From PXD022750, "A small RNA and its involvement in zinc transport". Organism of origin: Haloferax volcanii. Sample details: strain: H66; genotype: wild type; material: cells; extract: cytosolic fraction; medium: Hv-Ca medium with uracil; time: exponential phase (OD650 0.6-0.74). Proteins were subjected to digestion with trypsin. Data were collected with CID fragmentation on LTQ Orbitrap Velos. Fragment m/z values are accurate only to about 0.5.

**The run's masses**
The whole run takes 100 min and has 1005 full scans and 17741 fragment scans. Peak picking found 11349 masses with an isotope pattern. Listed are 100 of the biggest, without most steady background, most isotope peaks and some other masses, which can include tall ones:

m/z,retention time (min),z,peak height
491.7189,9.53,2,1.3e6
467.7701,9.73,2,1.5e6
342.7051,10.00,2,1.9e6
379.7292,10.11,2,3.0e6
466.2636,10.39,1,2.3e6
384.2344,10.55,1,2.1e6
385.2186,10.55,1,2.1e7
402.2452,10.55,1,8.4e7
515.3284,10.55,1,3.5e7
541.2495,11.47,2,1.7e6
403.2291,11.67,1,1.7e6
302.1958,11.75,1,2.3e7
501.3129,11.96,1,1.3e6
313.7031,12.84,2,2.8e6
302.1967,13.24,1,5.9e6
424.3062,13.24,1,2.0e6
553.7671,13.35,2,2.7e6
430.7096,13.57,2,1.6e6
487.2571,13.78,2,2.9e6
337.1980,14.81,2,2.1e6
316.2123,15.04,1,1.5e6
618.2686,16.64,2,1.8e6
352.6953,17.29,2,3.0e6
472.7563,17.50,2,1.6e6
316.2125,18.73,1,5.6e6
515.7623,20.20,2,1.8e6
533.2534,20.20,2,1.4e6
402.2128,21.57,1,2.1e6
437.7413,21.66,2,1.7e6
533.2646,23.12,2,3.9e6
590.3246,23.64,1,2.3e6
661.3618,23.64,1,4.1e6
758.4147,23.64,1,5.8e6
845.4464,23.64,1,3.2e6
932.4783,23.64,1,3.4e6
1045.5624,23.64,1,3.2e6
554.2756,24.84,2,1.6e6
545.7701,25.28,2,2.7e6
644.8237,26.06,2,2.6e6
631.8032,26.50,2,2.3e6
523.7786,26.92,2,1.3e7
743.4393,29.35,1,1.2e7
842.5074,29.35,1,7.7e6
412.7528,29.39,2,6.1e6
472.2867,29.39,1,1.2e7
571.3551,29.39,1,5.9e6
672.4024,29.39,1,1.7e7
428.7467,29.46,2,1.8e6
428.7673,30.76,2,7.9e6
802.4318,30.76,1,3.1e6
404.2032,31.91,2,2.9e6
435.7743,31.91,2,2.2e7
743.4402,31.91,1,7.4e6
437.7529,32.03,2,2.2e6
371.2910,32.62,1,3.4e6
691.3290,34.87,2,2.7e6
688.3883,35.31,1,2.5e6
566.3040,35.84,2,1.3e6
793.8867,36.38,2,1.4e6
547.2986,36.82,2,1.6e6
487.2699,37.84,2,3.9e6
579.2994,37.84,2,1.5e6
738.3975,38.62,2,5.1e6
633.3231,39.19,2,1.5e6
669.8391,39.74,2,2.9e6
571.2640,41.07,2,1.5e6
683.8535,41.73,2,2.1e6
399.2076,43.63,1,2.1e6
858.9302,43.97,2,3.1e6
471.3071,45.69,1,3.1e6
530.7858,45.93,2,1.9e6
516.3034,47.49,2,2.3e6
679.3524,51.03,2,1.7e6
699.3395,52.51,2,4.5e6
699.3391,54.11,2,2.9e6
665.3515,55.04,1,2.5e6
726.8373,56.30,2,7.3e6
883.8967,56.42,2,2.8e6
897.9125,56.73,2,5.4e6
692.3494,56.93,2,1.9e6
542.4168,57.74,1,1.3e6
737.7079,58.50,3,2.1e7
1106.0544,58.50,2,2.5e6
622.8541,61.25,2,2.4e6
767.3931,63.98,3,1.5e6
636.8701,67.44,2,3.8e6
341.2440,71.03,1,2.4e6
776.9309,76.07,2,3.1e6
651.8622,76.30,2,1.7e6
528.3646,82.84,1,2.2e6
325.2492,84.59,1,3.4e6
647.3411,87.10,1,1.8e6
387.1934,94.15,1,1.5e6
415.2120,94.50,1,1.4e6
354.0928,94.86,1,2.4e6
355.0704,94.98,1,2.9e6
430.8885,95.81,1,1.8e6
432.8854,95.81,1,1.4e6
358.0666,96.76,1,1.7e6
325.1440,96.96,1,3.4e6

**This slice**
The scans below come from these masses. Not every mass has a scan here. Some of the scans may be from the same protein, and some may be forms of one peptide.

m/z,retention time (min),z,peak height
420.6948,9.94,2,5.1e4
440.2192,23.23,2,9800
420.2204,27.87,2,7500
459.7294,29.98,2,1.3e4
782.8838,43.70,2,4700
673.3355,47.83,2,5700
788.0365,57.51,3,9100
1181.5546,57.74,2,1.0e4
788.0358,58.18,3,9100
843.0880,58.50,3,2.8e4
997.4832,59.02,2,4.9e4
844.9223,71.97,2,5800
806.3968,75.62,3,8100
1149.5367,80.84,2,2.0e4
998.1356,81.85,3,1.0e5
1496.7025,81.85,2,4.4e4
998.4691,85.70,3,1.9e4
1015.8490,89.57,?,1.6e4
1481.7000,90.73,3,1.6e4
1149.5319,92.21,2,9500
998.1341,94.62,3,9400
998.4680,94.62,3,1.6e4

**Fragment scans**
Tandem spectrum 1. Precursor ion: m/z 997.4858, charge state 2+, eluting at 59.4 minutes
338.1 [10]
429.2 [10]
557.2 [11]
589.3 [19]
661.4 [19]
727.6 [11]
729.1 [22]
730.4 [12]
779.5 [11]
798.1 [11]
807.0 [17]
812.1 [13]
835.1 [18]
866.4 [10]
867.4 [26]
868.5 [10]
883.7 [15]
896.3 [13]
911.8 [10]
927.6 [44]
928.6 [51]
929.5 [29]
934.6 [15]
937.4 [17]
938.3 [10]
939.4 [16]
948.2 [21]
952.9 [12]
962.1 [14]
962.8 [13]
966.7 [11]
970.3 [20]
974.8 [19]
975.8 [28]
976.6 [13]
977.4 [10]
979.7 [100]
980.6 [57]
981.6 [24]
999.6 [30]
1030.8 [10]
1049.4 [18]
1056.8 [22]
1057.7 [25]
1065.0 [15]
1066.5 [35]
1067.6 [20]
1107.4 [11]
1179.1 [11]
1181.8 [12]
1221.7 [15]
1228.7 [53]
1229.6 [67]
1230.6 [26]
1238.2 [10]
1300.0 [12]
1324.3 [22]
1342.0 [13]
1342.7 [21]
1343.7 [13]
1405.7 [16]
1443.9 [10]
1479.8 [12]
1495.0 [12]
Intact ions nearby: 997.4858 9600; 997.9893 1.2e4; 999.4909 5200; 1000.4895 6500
ID: no peptide assigned

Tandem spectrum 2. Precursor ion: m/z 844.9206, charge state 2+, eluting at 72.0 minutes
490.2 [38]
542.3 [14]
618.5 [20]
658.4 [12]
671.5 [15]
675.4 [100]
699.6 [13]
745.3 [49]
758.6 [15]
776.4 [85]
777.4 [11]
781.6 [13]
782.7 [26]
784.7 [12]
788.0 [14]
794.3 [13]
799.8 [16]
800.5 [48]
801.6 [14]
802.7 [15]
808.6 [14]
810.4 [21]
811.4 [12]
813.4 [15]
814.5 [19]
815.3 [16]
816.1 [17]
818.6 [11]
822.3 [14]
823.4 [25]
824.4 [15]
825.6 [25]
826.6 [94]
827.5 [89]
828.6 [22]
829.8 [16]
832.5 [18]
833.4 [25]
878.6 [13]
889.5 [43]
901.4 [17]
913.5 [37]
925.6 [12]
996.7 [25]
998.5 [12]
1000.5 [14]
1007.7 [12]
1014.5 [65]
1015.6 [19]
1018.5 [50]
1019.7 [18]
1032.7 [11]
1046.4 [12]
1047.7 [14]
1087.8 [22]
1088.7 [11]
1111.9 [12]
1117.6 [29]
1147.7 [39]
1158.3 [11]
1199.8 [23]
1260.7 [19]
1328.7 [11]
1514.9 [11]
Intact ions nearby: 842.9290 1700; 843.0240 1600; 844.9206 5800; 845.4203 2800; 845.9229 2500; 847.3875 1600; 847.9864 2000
ID: AEDILEEITGQESVR
Confidence: 99%
Source protein: Large ribosomal subunit protein uL5 (rpl5, P50559)
Assignments:
490.2,y4
675.4,y6
776.4,y7
889.5,y8
1018.5,y9
1147.7,y10
1260.7,y11
745.3,y13++
542.3,b5
671.5,b6
800.5,b7
913.5,b8
1014.5,b9
1199.8,b11
1328.7,b12
1514.9,b14
658.4,y6-NH3
1000.5,y9-H2O
777.4,y7 isotope
801.6,b7 isotope
1015.6,b9 isotope
1019.7,y9 isotope

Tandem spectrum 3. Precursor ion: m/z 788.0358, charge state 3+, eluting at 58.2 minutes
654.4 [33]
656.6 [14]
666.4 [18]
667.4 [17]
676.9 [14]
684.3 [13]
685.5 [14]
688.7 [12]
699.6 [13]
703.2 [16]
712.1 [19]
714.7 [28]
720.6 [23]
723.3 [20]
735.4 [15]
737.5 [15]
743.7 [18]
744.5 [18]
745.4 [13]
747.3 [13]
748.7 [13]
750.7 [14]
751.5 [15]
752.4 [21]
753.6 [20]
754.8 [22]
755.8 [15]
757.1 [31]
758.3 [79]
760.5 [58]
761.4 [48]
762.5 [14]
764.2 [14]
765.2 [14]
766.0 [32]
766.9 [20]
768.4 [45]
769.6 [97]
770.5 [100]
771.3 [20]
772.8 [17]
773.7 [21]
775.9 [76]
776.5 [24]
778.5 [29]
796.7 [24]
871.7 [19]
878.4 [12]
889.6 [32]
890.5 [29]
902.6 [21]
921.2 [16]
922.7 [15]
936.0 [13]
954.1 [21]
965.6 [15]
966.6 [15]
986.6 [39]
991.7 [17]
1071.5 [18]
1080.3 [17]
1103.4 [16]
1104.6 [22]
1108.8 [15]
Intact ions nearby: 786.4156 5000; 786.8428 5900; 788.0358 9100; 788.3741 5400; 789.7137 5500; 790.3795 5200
ID: TTITNM(+15.99)GTELGATSSLFETDEK
Confidence: 60%
Source protein: Aconitate hydratase (JK351_12375, A0A8T5CD12), if the peptide is right
Assignments:
768.4,y6
699.6,y13++
735.4,b7
654.4,b13++
936.0,b18++
986.6,b19++
1108.8,b21++

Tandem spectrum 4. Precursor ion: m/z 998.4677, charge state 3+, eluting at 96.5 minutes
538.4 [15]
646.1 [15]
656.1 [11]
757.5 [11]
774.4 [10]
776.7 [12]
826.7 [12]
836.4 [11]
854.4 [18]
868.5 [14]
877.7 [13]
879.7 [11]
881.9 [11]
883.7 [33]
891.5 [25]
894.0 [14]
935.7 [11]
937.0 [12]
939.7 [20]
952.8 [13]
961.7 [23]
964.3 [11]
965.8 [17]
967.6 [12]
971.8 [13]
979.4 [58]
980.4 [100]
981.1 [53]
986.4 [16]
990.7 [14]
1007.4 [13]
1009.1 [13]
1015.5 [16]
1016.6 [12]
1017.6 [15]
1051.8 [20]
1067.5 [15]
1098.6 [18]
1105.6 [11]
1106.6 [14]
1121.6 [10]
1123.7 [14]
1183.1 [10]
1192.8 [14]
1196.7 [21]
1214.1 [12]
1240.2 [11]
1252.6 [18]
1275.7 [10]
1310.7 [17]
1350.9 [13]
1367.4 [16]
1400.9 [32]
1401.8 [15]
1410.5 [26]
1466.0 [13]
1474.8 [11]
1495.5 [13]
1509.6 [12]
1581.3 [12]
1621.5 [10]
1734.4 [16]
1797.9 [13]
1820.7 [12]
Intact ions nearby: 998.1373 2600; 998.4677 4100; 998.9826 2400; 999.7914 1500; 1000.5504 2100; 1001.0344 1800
ID: IEQGDDVEIVDDVAEAVESGQ(+0.98)EEFTIR
Confidence: 40%
Source protein: Aconitate hydratase (JK351_12375, A0A8T5CD12), if the peptide is right
Assignments:
980.4,y8
1067.5,y9
1196.7,y10
757.5,b7
1098.6,b10
1797.9,b17
964.3,b18++
1007.4,b19++
1410.5,b26++
1400.9,b26-H2O++

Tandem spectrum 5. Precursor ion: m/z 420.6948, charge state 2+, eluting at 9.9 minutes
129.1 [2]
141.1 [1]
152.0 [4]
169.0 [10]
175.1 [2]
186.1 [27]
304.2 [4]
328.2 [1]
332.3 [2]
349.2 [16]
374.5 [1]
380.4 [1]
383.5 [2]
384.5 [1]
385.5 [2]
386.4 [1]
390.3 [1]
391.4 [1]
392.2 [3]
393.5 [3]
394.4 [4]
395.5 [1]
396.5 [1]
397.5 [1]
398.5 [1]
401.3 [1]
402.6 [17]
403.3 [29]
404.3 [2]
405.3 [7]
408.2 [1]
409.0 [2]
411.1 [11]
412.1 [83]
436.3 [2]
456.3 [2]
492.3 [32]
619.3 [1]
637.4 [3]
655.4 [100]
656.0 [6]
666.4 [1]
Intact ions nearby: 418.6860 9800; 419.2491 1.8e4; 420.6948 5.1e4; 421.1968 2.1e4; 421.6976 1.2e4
ID: GQYSTER
Confidence: 99%
Source protein: Heme-copper oxidase subunit III (JK351_00155, A0A8T5C6L6)
Assignments:
304.2,y2
405.3,y3
492.3,y4
655.4,y5
392.2,y6++
186.1,b2
349.2,b3
436.3,b4
637.4,y5-H2O
169.0,b2-NH3
412.1,precursor-H2O++

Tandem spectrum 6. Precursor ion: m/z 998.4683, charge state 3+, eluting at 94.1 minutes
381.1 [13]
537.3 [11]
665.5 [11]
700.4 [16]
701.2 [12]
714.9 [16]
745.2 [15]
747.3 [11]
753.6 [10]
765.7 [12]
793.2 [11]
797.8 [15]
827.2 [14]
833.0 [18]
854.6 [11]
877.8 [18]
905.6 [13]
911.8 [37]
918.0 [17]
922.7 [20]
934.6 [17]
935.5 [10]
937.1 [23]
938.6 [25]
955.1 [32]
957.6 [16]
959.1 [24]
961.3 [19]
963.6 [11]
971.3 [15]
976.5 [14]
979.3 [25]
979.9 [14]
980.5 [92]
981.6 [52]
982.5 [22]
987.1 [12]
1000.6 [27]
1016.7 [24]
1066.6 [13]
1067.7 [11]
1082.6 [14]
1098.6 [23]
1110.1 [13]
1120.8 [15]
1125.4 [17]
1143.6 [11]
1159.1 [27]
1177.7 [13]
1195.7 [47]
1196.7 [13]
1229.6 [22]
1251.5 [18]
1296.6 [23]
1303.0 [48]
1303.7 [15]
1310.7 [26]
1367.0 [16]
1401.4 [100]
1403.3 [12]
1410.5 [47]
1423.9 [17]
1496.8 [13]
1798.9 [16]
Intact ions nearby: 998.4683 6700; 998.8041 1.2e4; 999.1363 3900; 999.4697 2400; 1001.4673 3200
ID: IEQGDDVEIVDDVAEAVESGQEEFTIR with an M+1 precursor
Confidence: 70%
Could also be: IEQ(+0.98)GDDVEIVDDVAEAVESGQEEFTIR (15%)
Either deamidation, or the instrument picked a heavier isotope.
Source protein: Aconitate hydratase (JK351_12375, A0A8T5CD12)
Assignments (top candidate):
665.5,y5
922.7,y7
1066.6,y9
1195.7,y10
833.0,y15++
1098.6,b10
1303.0,b24++
905.6,y7-NH3
1177.7,y10-H2O
1310.7,b12-H2O
955.1,b18-H2O++
1196.7,y10 isotope

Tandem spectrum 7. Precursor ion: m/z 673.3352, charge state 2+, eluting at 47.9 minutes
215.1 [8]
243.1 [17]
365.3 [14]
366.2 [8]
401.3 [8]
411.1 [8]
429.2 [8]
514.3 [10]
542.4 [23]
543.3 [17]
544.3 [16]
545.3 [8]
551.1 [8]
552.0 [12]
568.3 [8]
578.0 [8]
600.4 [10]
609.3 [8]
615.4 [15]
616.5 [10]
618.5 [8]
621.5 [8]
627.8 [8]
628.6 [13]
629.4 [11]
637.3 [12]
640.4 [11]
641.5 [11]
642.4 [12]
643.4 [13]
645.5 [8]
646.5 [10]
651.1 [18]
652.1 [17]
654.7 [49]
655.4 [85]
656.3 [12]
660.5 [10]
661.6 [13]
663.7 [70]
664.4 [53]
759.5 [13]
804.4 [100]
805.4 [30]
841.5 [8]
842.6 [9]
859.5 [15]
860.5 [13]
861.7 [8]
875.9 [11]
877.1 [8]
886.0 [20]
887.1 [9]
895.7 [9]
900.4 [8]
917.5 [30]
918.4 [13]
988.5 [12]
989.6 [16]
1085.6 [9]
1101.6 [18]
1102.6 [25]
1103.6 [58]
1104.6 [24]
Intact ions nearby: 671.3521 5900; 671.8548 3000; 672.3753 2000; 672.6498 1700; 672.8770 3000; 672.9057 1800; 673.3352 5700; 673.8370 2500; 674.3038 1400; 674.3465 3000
ID: LEGELPEWSSAK
Confidence: 90%
Source protein: Aconitate hydratase (JK351_12375, A0A8T5CD12)
Assignments:
804.4,y7
917.5,y8
1103.6,y10
243.1,b2
429.2,b4
542.4,b5
900.4,y8-NH3
1085.6,y10-H2O
411.1,b4-H2O
215.1,a2
401.3,a4
514.3,a5
664.4,precursor-H2O++
805.4,y7 isotope
918.4,y8 isotope
1104.6,y10 isotope

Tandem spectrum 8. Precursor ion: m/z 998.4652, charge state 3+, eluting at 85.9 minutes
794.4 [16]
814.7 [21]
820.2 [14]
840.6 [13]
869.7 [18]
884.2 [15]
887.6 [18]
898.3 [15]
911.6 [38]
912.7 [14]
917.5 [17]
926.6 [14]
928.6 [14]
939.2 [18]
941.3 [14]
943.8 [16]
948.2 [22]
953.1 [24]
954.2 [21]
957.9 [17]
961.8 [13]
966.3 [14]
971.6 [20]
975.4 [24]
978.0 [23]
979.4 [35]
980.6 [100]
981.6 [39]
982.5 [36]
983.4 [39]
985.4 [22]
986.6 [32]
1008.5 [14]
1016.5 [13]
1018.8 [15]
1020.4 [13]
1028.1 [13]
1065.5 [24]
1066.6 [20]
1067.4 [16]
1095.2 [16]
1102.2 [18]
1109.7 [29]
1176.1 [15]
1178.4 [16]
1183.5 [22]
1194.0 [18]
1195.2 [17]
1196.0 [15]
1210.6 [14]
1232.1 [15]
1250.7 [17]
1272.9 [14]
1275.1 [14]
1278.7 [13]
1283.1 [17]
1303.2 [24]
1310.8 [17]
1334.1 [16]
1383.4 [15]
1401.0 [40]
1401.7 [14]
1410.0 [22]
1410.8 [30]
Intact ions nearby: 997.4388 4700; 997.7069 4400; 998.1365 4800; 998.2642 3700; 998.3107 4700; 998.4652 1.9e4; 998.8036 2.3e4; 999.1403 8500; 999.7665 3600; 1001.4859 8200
ID: IEQ(+0.98)GDDVEIVDDVAEAVESGQEEFTIR
Confidence: 30%
Could also be: IEQGDDVEIVDDVAEAVESGQEEFTIR with an M+1 precursor (10%)
Either deamidation, or the instrument picked a heavier isotope.
Source protein: Aconitate hydratase (JK351_12375, A0A8T5CD12), if the peptide is right
Assignments (top candidate):
794.4,y6
979.4,y8
948.2,y17++
1283.1,y23++
983.4,b9-NH3

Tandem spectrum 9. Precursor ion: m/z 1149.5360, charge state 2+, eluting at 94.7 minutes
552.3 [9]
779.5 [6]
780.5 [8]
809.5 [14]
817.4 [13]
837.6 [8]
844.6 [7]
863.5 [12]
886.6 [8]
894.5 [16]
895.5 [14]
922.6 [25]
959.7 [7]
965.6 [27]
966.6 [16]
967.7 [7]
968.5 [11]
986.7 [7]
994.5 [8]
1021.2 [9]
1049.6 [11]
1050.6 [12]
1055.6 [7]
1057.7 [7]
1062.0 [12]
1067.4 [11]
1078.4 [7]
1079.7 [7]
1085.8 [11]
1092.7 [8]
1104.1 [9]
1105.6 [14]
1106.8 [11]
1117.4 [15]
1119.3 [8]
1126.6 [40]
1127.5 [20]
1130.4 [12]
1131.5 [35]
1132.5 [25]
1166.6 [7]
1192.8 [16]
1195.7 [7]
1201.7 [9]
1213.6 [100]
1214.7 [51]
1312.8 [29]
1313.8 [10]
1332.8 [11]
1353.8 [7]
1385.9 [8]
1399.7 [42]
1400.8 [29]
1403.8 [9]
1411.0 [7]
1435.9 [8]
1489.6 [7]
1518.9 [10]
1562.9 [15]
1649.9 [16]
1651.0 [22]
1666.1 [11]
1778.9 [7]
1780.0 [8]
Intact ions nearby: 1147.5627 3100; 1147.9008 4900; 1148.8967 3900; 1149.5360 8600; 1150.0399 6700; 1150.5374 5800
ID: M(+15.99)LSATESYSVSGFLQEEFTR
Confidence: 99%
Source protein: Type 2 DNA topoisomerase 6 subunit B (top6B, A0A8T5C032)
Assignments:
552.3,y4
809.5,y6
922.6,y7
1126.6,y9
1213.6,y10
1312.8,y11
1399.7,y12
1562.9,y13
1649.9,y14
1778.9,y15
986.7,b9
1195.7,y10-H2O
968.5,b9-H2O
1057.7,a10
1201.7,a12
1127.5,y9 isotope
1214.7,y10 isotope
1313.8,y11 isotope
1400.8,y12 isotope
1780.0,y15 isotope

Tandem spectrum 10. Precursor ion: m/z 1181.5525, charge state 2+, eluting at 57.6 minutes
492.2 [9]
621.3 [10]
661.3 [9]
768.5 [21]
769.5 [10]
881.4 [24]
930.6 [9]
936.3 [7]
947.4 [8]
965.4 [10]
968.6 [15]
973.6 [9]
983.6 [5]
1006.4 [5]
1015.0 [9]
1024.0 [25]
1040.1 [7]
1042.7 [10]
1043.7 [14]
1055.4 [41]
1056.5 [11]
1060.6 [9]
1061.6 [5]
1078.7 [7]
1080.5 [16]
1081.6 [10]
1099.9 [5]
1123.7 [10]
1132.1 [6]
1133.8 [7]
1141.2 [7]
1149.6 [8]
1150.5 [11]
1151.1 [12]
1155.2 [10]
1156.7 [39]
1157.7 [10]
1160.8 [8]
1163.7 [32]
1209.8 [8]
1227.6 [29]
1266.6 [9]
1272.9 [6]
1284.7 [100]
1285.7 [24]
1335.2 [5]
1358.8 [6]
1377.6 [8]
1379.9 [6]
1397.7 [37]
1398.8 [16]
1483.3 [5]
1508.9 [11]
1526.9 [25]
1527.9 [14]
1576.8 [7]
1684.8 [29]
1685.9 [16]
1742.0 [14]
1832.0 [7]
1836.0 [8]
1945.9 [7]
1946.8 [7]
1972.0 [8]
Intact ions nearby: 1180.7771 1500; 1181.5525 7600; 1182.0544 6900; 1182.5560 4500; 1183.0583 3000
ID: TTITNM(+15.99)GTELGATSSLFETDEK
Confidence: 99%
Source protein: Aconitate hydratase (JK351_12375, A0A8T5CD12)
Assignments:
492.2,y4
621.3,y5
768.5,y6
881.4,y7
968.6,y8
1055.4,y9
1156.7,y10
1227.6,y11
1284.7,y12
1397.7,y13
1526.9,y14
1684.8,y16
1832.0,y17
1945.9,y18
973.6,y18++
1024.0,y19++
1080.5,y20++
965.4,b9
1078.7,b10
1742.0,b17
1972.0,b19
1209.8,y11-H2O
1266.6,y12-H2O
1508.9,y14-H2O
1015.0,y19-H2O++
661.3,b6-NH3
947.4,b9-H2O
1060.6,b10-H2O
1377.6,b14-NH3
1576.8,b16-H2O
769.5,y6 isotope
1056.5,y9 isotope
1157.7,y10 isotope
1285.7,y12 isotope
1398.8,y13 isotope
1527.9,y14 isotope
1685.9,y16 isotope
1946.8,y18 isotope

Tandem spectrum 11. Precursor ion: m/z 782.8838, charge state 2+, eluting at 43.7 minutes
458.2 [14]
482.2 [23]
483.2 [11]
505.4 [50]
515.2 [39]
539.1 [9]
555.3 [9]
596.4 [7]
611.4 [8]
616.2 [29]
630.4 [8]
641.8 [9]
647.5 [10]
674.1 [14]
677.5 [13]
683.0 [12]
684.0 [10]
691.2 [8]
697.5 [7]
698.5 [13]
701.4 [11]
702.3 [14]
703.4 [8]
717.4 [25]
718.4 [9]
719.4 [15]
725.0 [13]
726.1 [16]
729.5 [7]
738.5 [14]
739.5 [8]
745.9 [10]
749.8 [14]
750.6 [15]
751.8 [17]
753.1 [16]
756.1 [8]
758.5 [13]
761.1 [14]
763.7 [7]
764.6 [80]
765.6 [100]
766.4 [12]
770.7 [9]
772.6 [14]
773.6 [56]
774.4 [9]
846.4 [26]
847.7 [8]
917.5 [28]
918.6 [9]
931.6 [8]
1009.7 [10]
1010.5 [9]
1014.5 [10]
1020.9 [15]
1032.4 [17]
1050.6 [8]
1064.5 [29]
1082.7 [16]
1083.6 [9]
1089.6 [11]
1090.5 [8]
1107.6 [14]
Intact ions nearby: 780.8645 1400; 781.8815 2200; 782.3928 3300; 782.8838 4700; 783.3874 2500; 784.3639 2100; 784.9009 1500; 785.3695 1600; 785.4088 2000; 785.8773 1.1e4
ID: SIATQFAETTGPADR
Confidence: 99%
Source protein: Type 2 DNA topoisomerase 6 subunit B (top6B, A0A8T5C032)
Assignments:
458.2,y4
515.2,y5
616.2,y6
717.4,y7
846.4,y8
917.5,y9
1064.5,y10
647.5,y12++
683.0,y13++
719.4,b7
1050.6,b10
1107.6,b11
630.4,b6-H2O
701.4,b7-H2O
702.3,b7-NH3
1089.6,b11-H2O
773.6,precursor-H2O++
703.4,b7-NH3 isotope
718.4,y7 isotope
918.6,y9 isotope

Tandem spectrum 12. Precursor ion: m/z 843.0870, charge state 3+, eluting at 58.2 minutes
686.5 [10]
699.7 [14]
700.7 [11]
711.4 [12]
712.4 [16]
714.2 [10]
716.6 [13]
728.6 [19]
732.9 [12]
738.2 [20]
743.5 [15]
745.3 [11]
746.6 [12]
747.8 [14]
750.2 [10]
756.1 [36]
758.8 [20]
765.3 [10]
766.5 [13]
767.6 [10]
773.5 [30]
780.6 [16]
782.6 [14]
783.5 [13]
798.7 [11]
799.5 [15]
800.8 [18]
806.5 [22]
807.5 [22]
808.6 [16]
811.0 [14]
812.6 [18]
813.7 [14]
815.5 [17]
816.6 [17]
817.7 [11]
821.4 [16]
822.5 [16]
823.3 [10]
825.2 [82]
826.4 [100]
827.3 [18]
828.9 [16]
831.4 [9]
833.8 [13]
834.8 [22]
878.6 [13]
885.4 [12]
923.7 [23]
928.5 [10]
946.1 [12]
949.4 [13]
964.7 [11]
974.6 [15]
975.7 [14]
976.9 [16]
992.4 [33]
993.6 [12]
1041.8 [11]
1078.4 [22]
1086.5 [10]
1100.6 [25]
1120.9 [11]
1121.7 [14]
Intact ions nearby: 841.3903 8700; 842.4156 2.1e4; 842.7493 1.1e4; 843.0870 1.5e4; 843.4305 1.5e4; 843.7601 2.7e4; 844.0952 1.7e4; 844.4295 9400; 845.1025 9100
ID: no peptide assigned

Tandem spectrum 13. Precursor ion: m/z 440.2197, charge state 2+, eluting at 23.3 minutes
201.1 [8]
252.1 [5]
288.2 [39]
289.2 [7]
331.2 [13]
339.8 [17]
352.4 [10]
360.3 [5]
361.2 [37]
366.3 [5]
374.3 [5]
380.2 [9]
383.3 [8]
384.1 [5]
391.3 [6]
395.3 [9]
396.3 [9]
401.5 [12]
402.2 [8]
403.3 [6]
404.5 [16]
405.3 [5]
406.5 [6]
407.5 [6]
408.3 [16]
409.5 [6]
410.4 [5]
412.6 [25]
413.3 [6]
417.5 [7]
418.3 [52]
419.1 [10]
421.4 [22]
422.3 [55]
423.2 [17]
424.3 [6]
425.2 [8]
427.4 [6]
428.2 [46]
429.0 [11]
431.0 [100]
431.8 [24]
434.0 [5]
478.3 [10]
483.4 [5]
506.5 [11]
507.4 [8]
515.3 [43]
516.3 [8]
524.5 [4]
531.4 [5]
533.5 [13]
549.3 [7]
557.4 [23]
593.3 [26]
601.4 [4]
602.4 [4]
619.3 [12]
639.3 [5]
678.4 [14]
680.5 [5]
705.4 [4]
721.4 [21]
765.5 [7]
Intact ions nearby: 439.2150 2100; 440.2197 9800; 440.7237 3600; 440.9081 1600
ID: ASQDFGVR
Confidence: 99%
Source protein: Large ribosomal subunit protein uL5 (rpl5, P50559)
Assignments:
331.2,y3
478.3,y4
593.3,y5
721.4,y6
361.2,y6++
402.2,b4
549.3,b5
705.4,b7
531.4,b5-H2O
431.0,precursor-H2O++

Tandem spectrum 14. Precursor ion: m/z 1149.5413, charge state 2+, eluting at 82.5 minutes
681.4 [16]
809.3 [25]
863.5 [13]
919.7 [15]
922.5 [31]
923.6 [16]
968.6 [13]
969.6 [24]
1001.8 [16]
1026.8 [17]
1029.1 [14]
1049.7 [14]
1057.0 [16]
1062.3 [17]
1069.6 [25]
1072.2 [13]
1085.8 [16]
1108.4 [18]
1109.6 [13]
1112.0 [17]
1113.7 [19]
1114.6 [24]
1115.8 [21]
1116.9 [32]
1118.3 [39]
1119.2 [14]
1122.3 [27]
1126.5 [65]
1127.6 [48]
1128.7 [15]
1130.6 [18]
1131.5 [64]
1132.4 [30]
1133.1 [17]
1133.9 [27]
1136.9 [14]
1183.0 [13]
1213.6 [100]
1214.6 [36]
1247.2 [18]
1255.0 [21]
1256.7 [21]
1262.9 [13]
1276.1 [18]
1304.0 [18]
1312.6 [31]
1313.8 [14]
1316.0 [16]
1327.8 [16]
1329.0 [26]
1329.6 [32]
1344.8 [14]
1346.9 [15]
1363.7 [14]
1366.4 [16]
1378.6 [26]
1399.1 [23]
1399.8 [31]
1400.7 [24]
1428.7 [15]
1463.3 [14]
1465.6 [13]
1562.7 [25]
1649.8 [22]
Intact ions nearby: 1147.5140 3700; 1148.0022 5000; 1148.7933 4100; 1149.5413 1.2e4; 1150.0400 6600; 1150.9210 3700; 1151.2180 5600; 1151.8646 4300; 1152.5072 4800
Same precursor as scan 9, but 12 min earlier. Recurring here: scan 9's y6, y7, y9, y10, y11, y12, y13 and y14.
ID: M(+15.99)LSATESYSVSGFLQEEFTR
Confidence: 90%
Source protein: Type 2 DNA topoisomerase 6 subunit B (top6B, A0A8T5C032)
Assignments:
681.4,y5
809.3,y6
922.5,y7
1069.6,y8
1126.5,y9
1213.6,y10
1312.6,y11
1399.8,y12
1562.7,y13
1649.8,y14
968.6,b9-H2O
923.6,y7 isotope
1127.6,y9 isotope
1214.6,y10 isotope
1313.8,y11 isotope
1400.7,y12 isotope

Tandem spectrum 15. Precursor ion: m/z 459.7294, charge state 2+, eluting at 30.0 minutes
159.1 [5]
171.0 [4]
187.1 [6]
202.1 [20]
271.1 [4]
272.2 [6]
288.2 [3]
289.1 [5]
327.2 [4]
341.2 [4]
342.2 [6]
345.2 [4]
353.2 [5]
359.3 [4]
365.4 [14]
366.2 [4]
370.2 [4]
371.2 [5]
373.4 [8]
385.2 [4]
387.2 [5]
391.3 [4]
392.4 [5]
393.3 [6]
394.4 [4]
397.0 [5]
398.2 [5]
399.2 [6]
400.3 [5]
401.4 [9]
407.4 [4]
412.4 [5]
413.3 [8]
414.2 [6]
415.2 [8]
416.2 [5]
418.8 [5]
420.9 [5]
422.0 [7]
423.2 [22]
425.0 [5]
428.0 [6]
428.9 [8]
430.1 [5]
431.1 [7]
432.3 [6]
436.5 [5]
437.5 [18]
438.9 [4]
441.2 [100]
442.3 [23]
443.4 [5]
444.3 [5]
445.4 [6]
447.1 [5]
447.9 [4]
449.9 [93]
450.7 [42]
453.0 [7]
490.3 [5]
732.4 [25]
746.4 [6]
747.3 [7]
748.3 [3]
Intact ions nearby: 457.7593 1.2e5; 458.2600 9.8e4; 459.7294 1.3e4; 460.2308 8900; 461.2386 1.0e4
ID: not identified

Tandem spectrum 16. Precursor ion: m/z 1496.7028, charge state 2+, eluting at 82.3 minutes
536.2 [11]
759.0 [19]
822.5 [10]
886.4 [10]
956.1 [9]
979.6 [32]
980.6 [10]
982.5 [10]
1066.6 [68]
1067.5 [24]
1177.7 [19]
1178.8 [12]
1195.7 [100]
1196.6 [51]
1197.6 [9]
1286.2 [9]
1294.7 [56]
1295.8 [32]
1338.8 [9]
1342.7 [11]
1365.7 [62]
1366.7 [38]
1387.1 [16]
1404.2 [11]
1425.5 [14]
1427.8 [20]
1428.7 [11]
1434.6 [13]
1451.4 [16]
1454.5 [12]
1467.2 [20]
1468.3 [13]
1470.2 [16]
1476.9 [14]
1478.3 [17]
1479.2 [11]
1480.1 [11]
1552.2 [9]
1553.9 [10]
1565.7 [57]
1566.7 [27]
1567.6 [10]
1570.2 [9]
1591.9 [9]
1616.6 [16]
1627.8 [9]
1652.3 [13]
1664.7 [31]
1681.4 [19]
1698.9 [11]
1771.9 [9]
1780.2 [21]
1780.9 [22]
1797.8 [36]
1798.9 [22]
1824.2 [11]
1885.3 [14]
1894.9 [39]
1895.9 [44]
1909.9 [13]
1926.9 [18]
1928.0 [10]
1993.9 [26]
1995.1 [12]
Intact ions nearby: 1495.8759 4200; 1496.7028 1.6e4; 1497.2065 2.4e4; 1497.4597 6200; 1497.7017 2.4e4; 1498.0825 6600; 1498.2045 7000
ID: IEQGDDVEIVDDVAEAVESGQEEFTIR
Confidence: 90%
Source protein: Aconitate hydratase (JK351_12375, A0A8T5CD12)
Assignments:
536.2,y4
979.6,y8
1066.6,y9
1195.7,y10
1294.7,y11
1365.7,y12
1565.7,y14
1664.7,y15
1894.9,y17
1993.9,y18
886.4,b8
1427.8,b13
1627.8,b15
1698.9,b16
1797.8,b17
1926.9,b18
982.5,b9-NH3
1780.9,b17-NH3
1909.9,b18-NH3
980.6,y8 isotope
1067.5,y9 isotope
1196.6,y10 isotope
1295.8,y11 isotope
1366.7,y12 isotope
1428.7,b13 isotope
1566.7,y14 isotope
1798.9,b17 isotope
1895.9,y17 isotope
1928.0,b18 isotope
1995.1,y18 isotope

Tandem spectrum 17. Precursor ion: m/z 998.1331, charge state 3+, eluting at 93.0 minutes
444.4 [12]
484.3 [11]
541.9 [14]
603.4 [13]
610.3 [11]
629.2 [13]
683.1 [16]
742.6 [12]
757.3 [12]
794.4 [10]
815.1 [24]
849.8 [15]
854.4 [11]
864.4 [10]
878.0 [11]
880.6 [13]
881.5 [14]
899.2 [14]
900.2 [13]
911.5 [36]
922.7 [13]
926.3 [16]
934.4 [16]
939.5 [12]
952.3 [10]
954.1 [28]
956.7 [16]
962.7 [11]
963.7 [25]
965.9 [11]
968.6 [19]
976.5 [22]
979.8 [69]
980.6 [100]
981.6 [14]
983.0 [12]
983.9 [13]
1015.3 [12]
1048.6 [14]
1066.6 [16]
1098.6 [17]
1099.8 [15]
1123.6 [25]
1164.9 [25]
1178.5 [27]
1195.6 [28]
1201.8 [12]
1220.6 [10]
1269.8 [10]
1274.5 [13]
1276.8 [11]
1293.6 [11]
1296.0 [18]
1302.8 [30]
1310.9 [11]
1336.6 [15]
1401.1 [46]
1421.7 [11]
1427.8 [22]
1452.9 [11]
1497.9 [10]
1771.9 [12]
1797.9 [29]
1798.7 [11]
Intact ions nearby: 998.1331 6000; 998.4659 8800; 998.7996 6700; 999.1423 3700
Same neutral mass as scan 16, at another charge, but 11 min later. Recurring here: that scan's b13, b17, y8, y9 and y10.
ID: IEQGDDVEIVDDVAEAVESGQEEFTIR
Confidence: 90%
Source protein: Aconitate hydratase (JK351_12375, A0A8T5CD12)
Assignments:
794.4,y6
922.7,y7
979.8,y8
1066.6,y9
1195.6,y10
757.3,b7
1098.6,b10
1427.8,b13
1797.9,b17
1164.9,b22++
1048.6,y9-H2O
881.5,y16-H2O++
1293.6,b24-H2O++
1401.1,b26-H2O++
1302.8,b24++ or y24-H2O++
1099.8,b10 isotope
1798.7,b17 isotope

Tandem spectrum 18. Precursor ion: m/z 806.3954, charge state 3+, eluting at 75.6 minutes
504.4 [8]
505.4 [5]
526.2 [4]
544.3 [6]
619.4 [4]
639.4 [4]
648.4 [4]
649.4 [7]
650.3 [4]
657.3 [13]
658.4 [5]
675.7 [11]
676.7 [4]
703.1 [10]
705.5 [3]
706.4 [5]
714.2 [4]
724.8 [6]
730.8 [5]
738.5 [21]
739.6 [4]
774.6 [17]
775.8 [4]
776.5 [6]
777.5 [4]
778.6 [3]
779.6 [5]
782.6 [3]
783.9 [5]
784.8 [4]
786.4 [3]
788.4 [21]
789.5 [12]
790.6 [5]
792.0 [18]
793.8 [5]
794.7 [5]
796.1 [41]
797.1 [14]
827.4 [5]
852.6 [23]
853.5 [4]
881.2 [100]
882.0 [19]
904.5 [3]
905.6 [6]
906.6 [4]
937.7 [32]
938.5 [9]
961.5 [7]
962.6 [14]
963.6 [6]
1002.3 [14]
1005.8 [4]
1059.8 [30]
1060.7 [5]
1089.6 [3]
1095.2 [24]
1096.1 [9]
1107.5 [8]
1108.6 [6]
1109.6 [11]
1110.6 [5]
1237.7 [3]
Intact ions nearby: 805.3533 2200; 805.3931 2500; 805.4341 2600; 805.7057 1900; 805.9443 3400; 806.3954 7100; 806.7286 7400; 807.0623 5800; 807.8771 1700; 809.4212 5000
ID: DLADELGLDAPGVELPDKYDGSK
Confidence: 90%
Source protein: Aconitate hydratase (JK351_12375, A0A8T5CD12)
Assignments:
703.1,y13++
738.5,y14++
796.1,y15++
852.6,y16++
881.2,y17++
937.7,y18++
1002.3,y19++
1059.8,y20++
1095.2,y21++
544.3,b5
657.3,b6
714.2,b7
827.4,b8
526.2,b5-H2O
658.4,b6 isotope

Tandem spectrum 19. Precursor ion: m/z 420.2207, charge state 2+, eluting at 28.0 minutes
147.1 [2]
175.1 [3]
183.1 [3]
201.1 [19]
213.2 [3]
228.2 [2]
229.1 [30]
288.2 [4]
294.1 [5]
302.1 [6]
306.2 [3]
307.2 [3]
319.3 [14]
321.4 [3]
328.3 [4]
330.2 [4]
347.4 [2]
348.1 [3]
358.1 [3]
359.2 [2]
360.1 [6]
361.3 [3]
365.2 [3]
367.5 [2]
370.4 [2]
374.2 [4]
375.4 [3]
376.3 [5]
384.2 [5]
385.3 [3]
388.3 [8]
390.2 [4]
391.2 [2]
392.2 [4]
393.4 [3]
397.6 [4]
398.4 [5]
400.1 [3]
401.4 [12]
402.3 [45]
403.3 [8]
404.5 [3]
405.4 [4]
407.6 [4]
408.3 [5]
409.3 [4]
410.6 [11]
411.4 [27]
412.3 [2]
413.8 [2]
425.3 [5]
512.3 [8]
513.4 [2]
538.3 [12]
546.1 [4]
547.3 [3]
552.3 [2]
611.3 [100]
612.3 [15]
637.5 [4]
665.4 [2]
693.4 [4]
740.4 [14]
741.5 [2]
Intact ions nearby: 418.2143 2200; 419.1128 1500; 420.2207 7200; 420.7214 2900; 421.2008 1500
ID: VEVM(+15.99)AFK
Confidence: 99%
Source protein: NYN domain-containing protein (FQA18_11850, A0A558G9L6)
Assignments:
147.1,y1
365.2,y3
512.3,y4
611.3,y5
740.4,y6
229.1,b2
328.3,b3
693.4,b6
201.1,a2
411.4,precursor-H2O++
513.4,y4 isotope
612.3,y5 isotope
741.5,y6 isotope

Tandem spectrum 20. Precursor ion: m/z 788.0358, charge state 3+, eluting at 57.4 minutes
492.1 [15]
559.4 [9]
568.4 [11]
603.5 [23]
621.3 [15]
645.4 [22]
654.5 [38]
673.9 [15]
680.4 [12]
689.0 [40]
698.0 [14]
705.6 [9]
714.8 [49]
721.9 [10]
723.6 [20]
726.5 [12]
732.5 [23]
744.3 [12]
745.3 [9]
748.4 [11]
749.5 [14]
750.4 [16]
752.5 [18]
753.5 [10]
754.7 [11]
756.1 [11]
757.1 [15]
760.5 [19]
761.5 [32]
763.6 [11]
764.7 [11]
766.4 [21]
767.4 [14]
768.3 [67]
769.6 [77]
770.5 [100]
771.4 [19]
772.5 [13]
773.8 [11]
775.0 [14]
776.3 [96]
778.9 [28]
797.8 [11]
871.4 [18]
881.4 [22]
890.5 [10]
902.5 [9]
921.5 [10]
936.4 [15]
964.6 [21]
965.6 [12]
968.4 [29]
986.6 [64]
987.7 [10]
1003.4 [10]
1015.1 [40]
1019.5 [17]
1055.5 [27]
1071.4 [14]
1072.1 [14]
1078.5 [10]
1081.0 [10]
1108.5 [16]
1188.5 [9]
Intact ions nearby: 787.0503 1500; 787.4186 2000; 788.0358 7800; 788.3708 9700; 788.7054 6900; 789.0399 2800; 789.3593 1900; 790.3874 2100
Same neutral mass as scan 10, in a different charge state and at about the same time. Shared peaks include scan 10's b10, y4, y5, y6, y7, y8 and y9.
ID: TTITNM(+15.99)GTELGATSSLFETDEK
Confidence: 90%
Source protein: Aconitate hydratase (JK351_12375, A0A8T5CD12)
Assignments:
492.1,y4
621.3,y5
768.3,y6
881.4,y7
968.4,y8
1055.5,y9
1078.5,b10
568.4,b11++
654.5,b13++
698.0,b14++
871.4,b17++
986.6,b19++
1108.5,b21++
689.0,b14-H2O++

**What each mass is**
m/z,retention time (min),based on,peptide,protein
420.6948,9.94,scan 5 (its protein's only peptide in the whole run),GQYSTER,Heme-copper oxidase subunit III (A0A8T5C6L6) (rests on one peptide)
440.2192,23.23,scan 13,ASQDFGVR,rpl5
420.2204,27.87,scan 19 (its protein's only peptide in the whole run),VEVM(+15.99)AFK,NYN domain-containing protein (A0A558G9L6) (rests on one peptide)
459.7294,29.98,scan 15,no label,-
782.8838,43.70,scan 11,SIATQFAETTGPADR,top6B
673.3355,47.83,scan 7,LEGELPEWSSAK,Aconitate hydratase (A0A8T5CD12)
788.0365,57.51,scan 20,TTITNM(+15.99)GTELGATSSLFETDEK,Aconitate hydratase (A0A8T5CD12)
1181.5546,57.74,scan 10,TTITNM(+15.99)GTELGATSSLFETDEK,Aconitate hydratase (A0A8T5CD12)
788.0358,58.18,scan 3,TTITNM(+15.99)GTELGATSSLFETDEK (uncertain),"Aconitate hydratase (A0A8T5CD12), if the peptide is right"
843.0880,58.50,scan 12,no label,-
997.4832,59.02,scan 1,no label,-
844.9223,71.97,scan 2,AEDILEEITGQESVR,rpl5
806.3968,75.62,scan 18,DLADELGLDAPGVELPDKYDGSK,Aconitate hydratase (A0A8T5CD12)
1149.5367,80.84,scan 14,M(+15.99)LSATESYSVSGFLQEEFTR,top6B
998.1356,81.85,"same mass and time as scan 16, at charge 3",IEQGDDVEIVDDVAEAVESGQEEFTIR,Aconitate hydratase (A0A8T5CD12)
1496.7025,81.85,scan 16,IEQGDDVEIVDDVAEAVESGQEEFTIR,Aconitate hydratase (A0A8T5CD12)
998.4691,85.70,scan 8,IEQ(+0.98)GDDVEIVDDVAEAVESGQEEFTIR (only a guess),"Aconitate hydratase (A0A8T5CD12), if the peptide is right"
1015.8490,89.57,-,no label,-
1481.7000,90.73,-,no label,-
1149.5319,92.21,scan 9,M(+15.99)LSATESYSVSGFLQEEFTR,top6B
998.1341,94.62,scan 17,IEQGDDVEIVDDVAEAVESGQEEFTIR,Aconitate hydratase (A0A8T5CD12)
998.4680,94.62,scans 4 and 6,IEQGDDVEIVDDVAEAVESGQEEFTIR with an M+1 precursor (uncertain),Aconitate hydratase (A0A8T5CD12)

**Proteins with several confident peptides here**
- Scans 2 and 13: 2 peptides of Large ribosomal subunit protein uL5 (rpl5, P50559). These scans cover residues 33-47 and 53-60 of its 172 residues.
- Scans 6, 7, 10, 16, 17, 18 and 20: 4 peptides of Aconitate hydratase (JK351_12375, A0A8T5CD12). These scans cover residues 161-172, 208-229, 414-436 and 585-611 of its 654 residues. Scans 3, 4 and 8 may belong here too.
- Scans 9, 11 and 14: 2 peptides of Type 2 DNA topoisomerase 6 subunit B (top6B, A0A8T5C032). These scans cover residues 256-275 and 414-428 of its 798 residues.